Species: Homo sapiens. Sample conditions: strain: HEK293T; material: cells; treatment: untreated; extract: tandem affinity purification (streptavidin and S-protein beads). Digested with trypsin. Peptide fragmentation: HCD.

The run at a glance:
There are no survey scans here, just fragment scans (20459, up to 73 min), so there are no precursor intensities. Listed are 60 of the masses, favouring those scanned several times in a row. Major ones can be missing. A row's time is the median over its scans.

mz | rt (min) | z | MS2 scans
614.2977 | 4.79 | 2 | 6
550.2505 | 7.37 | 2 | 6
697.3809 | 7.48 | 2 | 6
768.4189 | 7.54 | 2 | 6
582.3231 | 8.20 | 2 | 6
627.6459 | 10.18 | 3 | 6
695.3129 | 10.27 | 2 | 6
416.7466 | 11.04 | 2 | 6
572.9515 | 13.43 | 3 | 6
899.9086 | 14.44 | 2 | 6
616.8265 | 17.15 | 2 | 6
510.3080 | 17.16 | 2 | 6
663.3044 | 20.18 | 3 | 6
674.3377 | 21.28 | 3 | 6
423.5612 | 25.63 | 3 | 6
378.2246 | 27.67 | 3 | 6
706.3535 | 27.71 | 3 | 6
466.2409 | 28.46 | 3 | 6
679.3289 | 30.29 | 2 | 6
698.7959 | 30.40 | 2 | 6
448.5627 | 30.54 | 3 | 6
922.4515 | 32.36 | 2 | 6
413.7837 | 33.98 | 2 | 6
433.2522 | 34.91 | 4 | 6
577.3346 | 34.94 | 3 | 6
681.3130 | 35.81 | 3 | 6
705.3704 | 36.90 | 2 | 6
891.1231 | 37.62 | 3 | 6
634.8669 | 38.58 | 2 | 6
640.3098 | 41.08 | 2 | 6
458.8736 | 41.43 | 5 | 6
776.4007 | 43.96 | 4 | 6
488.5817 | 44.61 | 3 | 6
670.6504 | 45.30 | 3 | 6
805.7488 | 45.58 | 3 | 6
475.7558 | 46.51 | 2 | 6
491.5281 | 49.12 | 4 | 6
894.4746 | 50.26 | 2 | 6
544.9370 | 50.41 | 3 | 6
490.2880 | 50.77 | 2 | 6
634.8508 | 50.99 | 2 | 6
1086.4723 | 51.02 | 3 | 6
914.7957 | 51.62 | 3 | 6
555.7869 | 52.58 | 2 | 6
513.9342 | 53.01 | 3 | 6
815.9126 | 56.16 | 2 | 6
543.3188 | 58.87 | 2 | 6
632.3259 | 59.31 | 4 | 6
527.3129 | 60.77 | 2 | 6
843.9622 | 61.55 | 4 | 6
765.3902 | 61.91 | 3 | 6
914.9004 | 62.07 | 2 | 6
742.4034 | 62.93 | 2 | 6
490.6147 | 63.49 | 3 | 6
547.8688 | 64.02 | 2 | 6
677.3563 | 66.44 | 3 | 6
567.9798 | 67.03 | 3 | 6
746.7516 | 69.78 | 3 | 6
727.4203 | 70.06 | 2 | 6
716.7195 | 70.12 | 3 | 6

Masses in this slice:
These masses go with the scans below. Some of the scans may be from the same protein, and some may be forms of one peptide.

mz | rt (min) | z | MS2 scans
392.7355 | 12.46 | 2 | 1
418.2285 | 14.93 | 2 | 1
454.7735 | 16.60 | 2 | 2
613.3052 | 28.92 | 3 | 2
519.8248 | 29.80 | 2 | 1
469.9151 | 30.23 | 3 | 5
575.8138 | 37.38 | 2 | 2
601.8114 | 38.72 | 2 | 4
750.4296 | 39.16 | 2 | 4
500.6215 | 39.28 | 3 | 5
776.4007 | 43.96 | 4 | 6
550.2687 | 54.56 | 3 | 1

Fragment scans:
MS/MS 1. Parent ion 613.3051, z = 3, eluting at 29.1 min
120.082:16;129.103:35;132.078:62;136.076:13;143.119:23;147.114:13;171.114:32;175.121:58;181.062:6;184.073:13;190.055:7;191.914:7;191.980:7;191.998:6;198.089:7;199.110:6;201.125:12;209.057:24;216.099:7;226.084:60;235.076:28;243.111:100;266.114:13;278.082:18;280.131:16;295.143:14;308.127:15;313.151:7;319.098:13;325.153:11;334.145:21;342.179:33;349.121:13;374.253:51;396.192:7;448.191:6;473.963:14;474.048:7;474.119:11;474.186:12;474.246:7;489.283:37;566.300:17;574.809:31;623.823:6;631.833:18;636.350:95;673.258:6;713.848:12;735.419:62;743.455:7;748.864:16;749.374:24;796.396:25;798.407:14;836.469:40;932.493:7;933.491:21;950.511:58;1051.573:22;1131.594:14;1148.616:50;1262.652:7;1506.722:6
Sequence: NQVAM(diox)NPTNTVFDAKR - highly likely
Source protein: Heat shock cognate 71 kDa protein (HSPA8, P11142)
Fragment assignments: 120.082 [immonium F]; 143.119 [int. VA-CO]; 171.114 [int. VA]; 175.121 [y1]; 198.089 [int. TN-H2O]; 199.110 [int. PT]; 201.125 [int. TV]; 216.099 [int. TN]; 226.084 [b2-NH3]; 235.076 [int. AM(diox)]; 243.111 [b2]; 278.082 [int. M(diox)N]; 295.143 [int. NPT-H2O]; 313.151 [int. NPT]; 325.153 [b3-NH3]; 334.145 [int. VAM(diox)]; 342.179 [b3]; 349.121 [int. AM(diox)N]; 374.253 [y3]; 396.192 [b4-NH3]; 448.191 [int. VAM(diox)N]; 489.283 [y4]; 566.300 [y10-NH3^2+]; 574.809 [y10^2+]; 631.833 [y11^2+]; 636.350 [y5]; 673.258 [b6-NH3]; 735.419 [y6]; 748.864 [y13^2+]; 798.407 [y14^2+]; 836.469 [y7]; 932.493 [y8-H2O]; 933.491 [y8-NH3]; 950.511 [y8]; 1131.594 [y10-NH3]; 1148.616 [y10]; 1262.652 [y11]

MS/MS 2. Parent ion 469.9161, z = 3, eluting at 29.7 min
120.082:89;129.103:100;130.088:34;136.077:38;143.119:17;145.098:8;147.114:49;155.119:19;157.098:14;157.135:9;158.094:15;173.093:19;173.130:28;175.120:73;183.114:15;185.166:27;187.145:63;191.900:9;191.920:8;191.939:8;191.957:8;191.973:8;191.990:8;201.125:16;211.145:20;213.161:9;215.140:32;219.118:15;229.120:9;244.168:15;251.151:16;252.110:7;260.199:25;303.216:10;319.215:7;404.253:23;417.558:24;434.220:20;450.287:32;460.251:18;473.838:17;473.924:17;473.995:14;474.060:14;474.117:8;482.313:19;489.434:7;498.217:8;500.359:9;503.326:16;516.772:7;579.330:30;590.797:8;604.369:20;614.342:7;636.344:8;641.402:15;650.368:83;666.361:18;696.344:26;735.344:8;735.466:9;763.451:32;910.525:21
Sequence: M(ox)VNHFIAEFKR - almost certain
Source protein: Heat shock cognate 71 kDa protein (HSPA8, P11142)
Fragment assignments: 120.082 [immonium F]; 158.094 [y1-NH3]; 175.120 [y1]; 183.114 [b2-CH4SO]; 219.118 [a2]; 303.216 [y2]; 434.220 [b4-CH4SO]; 450.287 [y3]; 498.217 [b4]; 579.330 [y4]; 650.368 [y5]; 763.451 [y6]; 910.525 [y7]

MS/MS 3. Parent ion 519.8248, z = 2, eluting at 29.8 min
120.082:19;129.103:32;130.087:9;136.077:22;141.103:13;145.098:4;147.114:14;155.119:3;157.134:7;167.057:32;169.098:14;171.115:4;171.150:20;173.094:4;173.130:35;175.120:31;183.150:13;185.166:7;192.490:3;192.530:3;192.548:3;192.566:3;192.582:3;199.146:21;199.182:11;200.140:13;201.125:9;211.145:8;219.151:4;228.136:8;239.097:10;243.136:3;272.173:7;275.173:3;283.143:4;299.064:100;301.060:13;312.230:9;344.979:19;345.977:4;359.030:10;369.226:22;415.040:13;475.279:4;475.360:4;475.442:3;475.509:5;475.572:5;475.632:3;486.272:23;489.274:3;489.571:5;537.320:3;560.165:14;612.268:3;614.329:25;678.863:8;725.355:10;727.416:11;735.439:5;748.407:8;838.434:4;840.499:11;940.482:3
Sequence: VVLLGAPNAGK - almost certain
Source protein: GTPase Era, mitochondrial (ERAL1, O75616)
Fragment assignments: 129.103 [y1-H2O]; 130.087 [y1-NH3]; 147.114 [y1]; 171.150 [a2]; 199.146 [b2]; 275.173 [y3]; 312.230 [b3]; 486.272 [y5]; 614.329 [y7]; 727.416 [y8]; 840.499 [y9]

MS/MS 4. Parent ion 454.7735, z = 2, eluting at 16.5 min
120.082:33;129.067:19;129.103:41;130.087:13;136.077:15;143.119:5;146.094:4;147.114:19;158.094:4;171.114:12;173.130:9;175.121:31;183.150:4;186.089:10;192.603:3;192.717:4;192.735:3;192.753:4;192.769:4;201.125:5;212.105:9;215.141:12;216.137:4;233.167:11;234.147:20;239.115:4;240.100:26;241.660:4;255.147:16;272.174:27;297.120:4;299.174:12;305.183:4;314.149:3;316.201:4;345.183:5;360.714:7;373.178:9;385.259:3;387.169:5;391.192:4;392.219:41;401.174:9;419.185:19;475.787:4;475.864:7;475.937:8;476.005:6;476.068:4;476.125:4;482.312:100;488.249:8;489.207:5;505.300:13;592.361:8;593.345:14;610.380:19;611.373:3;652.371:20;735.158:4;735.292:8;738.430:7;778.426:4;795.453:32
Sequence: LGQQPLPR - almost certain
Source protein: Tumor suppressor ARF (CDKN2A, Q8N726)
Fragment assignments: 143.119 [a2]; 158.094 [y1-NH3]; 171.114 [b2]; 175.121 [y1]; 241.660 [y4^2+]; 255.147 [y2-NH3]; 272.174 [y2]; 299.174 [b3]; 314.149 [int. GQQ]; 385.259 [y3]; 482.312 [y4]; 593.345 [y5-NH3]; 738.430 [y6]; 778.426 [y7-NH3]; 795.453 [y7]

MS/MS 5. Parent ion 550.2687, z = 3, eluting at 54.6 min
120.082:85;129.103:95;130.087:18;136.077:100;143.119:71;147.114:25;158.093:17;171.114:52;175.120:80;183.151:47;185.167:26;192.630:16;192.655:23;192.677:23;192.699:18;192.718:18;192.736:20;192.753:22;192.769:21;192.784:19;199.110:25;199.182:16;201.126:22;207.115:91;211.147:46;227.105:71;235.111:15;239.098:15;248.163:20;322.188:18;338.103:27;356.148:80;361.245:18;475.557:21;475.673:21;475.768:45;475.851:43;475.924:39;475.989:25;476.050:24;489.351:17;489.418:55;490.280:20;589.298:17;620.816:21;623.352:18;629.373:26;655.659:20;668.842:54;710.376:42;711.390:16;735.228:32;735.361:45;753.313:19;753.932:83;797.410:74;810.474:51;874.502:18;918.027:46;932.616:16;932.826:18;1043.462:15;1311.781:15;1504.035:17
Sequence: SFYPEEVSSM(diox)VLTK - more likely than not
Source protein: Heat shock cognate 71 kDa protein (HSPA8, P11142), if the peptide is right
Fragment assignments: 120.082 [immonium F]; 129.103 [y1-H2O]; 130.087 [y1-NH3]; 136.077 [immonium Y]; 147.114 [y1]; 207.115 [a2]; 235.111 [b2]; 248.163 [y2]; 338.103 [int. SSM(diox)]; 356.148 [int. PEE]; 361.245 [y3]; 623.352 [y5]; 710.376 [y6]; 753.313 [b6]; 797.410 [y7]

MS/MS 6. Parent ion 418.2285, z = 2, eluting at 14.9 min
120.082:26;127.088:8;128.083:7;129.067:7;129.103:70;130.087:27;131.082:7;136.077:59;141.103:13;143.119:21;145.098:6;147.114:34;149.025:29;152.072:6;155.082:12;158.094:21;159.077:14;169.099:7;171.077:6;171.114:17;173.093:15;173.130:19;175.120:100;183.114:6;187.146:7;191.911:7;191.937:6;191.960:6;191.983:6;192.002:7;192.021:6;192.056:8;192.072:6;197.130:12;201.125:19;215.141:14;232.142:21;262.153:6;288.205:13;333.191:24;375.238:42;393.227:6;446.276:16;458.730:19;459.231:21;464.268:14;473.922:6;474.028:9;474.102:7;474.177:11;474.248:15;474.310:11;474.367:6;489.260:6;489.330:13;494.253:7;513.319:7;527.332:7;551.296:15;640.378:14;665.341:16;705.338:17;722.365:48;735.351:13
Sequence: IGNSAFAR - almost certain
Source protein: Vam6/Vps39-like protein (VPS39, Q96JC1)
Fragment assignments: 120.082 [immonium F]; 143.119 [a2]; 158.094 [y1-NH3]; 171.114 [b2]; 175.120 [y1]; 393.227 [y3]; 464.268 [y4]; 551.296 [y5]; 665.341 [y6]; 705.338 [y7-NH3]; 722.365 [y7]

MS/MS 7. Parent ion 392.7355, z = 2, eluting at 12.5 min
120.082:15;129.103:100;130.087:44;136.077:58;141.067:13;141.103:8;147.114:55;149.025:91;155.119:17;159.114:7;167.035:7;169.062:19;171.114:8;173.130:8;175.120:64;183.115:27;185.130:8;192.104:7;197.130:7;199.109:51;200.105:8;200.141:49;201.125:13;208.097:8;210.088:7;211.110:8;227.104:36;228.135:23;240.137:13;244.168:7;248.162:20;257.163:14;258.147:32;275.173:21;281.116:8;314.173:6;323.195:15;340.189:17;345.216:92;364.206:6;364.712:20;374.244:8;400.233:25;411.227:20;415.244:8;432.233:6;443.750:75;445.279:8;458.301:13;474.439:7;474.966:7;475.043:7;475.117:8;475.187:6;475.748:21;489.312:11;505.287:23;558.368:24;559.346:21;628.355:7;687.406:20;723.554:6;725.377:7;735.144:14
Sequence: PELAVQK - almost certain
Source protein: 26S proteasome non-ATPase regulatory subunit 7 (PSMD7, P51665)
Fragment assignments: 129.103 [y1-H2O]; 130.087 [y1-NH3]; 147.114 [y1]; 199.109 [a2]; 227.104 [b2]; 257.163 [y2-H2O]; 258.147 [y2-NH3]; 275.173 [y2]; 314.173 [int. ELA]; 340.189 [b3]; 374.244 [y3]; 411.227 [b4]; 445.279 [y4]; 558.368 [y5]; 687.406 [y6]

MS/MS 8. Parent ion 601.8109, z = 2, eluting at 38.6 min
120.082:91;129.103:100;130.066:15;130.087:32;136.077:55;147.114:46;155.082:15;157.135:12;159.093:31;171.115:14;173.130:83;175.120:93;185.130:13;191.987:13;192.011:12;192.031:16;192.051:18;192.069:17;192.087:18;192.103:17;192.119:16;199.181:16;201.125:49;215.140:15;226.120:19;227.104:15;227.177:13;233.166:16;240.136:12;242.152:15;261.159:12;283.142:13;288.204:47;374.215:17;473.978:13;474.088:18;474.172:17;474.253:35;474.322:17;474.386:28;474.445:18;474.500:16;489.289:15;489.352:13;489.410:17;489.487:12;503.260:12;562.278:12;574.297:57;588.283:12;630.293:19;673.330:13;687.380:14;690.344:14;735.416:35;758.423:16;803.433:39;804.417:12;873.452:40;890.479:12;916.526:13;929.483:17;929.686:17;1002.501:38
Sequence: SLEDALAEAQR - almost certain
Source protein: Structural maintenance of chromosomes protein 2 (SMC2, O95347)
Fragment assignments: 173.130 [a2]; 175.120 [y1]; 201.125 [b2]; 374.215 [y3]; 503.260 [y4]; 574.297 [y5]; 687.380 [y6]; 758.423 [y7]; 873.452 [y8]; 1002.501 [y9]

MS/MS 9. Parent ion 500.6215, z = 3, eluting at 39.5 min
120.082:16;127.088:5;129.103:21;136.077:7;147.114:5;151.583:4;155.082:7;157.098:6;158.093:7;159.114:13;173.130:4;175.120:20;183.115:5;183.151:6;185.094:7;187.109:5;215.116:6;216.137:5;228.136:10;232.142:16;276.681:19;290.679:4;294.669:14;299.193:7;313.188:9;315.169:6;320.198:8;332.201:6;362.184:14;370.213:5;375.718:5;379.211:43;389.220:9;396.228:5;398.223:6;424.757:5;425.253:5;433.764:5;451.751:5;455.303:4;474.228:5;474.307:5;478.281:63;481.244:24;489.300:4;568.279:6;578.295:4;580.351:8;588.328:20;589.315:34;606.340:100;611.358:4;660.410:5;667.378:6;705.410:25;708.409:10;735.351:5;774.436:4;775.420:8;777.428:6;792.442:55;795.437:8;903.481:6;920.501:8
Sequence: PSKGPLQSVQVFGR - almost certain
Source protein: Small ribosomal subunit protein uS9 (RPS16, P62249)
Fragment assignments: 120.082 [immonium F]; 127.088 [int. GP-CO]; 155.082 [int. GP]; 157.098 [b3^2+]; 158.093 [y1-NH3]; 159.114 [int. SV-CO]; 175.120 [y1]; 185.094 [b2]; 187.109 [int. SV]; 215.116 [y2-NH3]; 216.137 [int. SK]; 228.136 [int. VQ]; 232.142 [y2]; 290.679 [b6^2+]; 313.188 [b3]; 315.169 [int. QSV]; 362.184 [y3-NH3]; 370.213 [b4]; 379.211 [y3]; 389.220 [b8-H2O^2+]; 396.228 [int. GPLQ]; 398.223 [b8^2+]; 451.751 [y8-H2O^2+]; 478.281 [y4]; 580.351 [b6]; 589.315 [y5-NH3]; 606.340 [y5]; 705.410 [y6]; 708.409 [b7]; 774.436 [y7-H2O]; 775.420 [y7-NH3]; 777.428 [b8-H2O]; 792.442 [y7]; 795.437 [b8]; 903.481 [y8-NH3]; 920.501 [y8]

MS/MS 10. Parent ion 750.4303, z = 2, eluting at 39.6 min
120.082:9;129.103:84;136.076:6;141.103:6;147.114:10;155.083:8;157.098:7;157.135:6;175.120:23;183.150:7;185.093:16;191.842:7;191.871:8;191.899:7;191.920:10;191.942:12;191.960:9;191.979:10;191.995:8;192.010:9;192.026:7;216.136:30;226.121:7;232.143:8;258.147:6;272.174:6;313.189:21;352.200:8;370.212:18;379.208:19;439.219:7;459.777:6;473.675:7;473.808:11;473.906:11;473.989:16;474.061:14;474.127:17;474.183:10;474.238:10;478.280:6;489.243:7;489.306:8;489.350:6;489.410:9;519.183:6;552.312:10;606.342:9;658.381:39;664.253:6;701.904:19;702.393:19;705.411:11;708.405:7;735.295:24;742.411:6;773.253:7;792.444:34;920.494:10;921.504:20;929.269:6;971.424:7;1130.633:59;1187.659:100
The same neutral mass as scan 9, in a different charge state and at about the same time. Shared peaks include that scan's y1, y2, y3, y4, y5, y6, y7 and y8.
Sequence: PSKGPLQSVQVFGR - almost certain
Source protein: Small ribosomal subunit protein uS9 (RPS16, P62249)
Fragment assignments: 120.082 [immonium F]; 155.083 [int. GP]; 157.098 [a2]; 175.120 [y1]; 185.093 [b2]; 216.136 [int. SK]; 232.143 [y2]; 313.189 [b3]; 352.200 [b4-H2O]; 370.212 [b4]; 379.208 [y3]; 478.280 [y4]; 552.312 [b11-H2O^2+]; 606.342 [y5]; 658.381 [y12^2+]; 701.904 [y13^2+]; 705.411 [y6]; 708.405 [b7]; 792.444 [y7]; 920.494 [y8]; 1130.633 [y10]; 1187.659 [y11]

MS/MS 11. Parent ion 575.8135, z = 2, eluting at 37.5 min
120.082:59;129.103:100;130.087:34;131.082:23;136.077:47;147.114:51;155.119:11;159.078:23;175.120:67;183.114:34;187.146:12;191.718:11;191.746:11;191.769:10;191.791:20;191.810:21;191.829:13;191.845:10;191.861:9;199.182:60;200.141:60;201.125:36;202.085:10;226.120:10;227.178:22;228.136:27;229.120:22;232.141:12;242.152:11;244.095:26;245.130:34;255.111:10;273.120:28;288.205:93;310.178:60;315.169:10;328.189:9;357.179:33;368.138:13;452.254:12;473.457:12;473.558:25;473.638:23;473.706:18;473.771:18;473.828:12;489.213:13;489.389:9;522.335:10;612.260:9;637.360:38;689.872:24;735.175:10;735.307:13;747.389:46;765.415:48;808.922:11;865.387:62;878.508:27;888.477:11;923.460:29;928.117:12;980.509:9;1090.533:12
Sequence: ASNLQDLVYK - almost certain
Source protein: Structural maintenance of chromosomes protein 2 (SMC2, O95347)
Fragment assignments: 129.103 [y1-H2O]; 130.087 [y1-NH3]; 131.082 [a2]; 136.077 [immonium Y]; 147.114 [y1]; 159.078 [b2]; 245.130 [a3]; 255.111 [b3-H2O]; 273.120 [b3]; 310.178 [y2]; 315.169 [int. SNL]; 328.189 [int. DLV]; 357.179 [int. LQD]; 522.335 [y4]; 612.260 [b6-NH3]; 637.360 [y5]; 765.415 [y6]; 878.508 [y7]

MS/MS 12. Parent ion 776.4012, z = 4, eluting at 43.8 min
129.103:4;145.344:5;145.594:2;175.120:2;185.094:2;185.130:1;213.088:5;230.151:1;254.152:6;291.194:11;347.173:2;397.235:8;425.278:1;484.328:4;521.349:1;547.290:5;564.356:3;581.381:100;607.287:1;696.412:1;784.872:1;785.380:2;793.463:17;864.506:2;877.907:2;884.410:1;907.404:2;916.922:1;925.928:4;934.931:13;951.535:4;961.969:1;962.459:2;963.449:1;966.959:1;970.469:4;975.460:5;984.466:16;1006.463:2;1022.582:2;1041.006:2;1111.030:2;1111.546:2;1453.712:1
Sequence: no reliable match

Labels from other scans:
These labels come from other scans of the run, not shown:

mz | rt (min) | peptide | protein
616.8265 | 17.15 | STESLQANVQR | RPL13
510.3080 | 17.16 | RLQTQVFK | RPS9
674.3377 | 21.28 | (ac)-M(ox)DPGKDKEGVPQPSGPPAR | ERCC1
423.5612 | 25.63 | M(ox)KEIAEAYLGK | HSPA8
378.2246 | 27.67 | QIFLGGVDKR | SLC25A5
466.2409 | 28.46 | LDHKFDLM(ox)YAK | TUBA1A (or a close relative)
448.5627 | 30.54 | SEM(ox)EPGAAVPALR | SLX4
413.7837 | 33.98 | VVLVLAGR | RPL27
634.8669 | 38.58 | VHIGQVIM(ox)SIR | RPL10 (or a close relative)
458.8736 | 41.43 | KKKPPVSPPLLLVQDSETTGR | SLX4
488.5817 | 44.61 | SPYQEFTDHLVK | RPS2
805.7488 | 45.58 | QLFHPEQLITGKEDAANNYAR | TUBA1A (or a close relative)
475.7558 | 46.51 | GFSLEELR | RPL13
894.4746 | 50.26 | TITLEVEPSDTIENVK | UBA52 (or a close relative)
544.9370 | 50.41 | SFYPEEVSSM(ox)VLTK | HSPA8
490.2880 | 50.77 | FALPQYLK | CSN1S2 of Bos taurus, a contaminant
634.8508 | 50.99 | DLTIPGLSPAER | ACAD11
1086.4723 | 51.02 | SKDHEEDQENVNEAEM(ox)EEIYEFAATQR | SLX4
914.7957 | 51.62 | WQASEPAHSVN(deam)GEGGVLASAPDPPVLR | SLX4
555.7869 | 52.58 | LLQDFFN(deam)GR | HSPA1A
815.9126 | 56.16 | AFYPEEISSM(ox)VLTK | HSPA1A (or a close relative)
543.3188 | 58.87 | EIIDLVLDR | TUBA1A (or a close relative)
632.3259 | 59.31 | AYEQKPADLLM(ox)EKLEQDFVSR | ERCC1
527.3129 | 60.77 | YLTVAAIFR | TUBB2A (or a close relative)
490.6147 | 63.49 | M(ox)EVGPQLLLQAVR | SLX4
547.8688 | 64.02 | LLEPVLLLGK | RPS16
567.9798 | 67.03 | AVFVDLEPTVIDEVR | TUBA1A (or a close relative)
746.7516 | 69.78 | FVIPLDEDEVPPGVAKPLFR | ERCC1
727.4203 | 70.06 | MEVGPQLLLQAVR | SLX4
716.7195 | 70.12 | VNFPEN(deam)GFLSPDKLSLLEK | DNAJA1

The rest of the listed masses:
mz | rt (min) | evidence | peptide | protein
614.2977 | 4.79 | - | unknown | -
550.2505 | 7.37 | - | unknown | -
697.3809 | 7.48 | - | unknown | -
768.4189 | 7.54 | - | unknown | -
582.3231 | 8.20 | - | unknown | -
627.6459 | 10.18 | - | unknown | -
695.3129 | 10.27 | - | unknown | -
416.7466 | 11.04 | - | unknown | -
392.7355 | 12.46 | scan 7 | PELAVQK | PSMD7
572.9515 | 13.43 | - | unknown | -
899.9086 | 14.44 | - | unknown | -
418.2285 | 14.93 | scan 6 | IGNSAFAR | VPS39
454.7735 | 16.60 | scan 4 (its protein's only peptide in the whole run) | LGQQPLPR | CDKN2A (rests on one peptide)
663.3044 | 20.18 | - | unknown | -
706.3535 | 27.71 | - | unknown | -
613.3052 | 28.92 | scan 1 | NQVAM(diox)NPTNTVFDAKR | HSPA8
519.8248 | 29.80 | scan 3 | VVLLGAPNAGK | ERAL1
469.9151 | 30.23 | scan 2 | M(ox)VNHFIAEFKR | HSPA8
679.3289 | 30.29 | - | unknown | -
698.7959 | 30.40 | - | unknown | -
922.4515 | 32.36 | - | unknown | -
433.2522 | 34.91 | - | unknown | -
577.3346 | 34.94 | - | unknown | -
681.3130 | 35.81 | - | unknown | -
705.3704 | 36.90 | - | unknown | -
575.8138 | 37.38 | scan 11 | ASNLQDLVYK | SMC2
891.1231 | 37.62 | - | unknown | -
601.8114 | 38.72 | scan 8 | SLEDALAEAQR | SMC2
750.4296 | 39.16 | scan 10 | PSKGPLQSVQVFGR | RPS16
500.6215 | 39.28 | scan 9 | PSKGPLQSVQVFGR | RPS16
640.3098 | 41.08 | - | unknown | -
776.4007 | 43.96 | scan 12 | unknown | -
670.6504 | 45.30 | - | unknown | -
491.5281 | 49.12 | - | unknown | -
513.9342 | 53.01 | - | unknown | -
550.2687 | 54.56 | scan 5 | SFYPEEVSSM(diox)VLTK (uncertain) | HSPA8, if the peptide is right
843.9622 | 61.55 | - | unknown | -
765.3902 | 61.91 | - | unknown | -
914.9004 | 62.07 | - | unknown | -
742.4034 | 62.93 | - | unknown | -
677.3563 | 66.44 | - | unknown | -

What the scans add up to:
- Scans 1 and 2: 2 peptides of Heat shock cognate 71 kDa protein (HSPA8, P11142). These scans cover residues 57-72 and 237-247 of its 646 residues. Scan 5 may belong here too.
- Scans 8 and 11: 2 peptides of Structural maintenance of chromosomes protein 2 (SMC2, O95347). These scans cover residues 59-68 and 298-308 of its 1197 residues.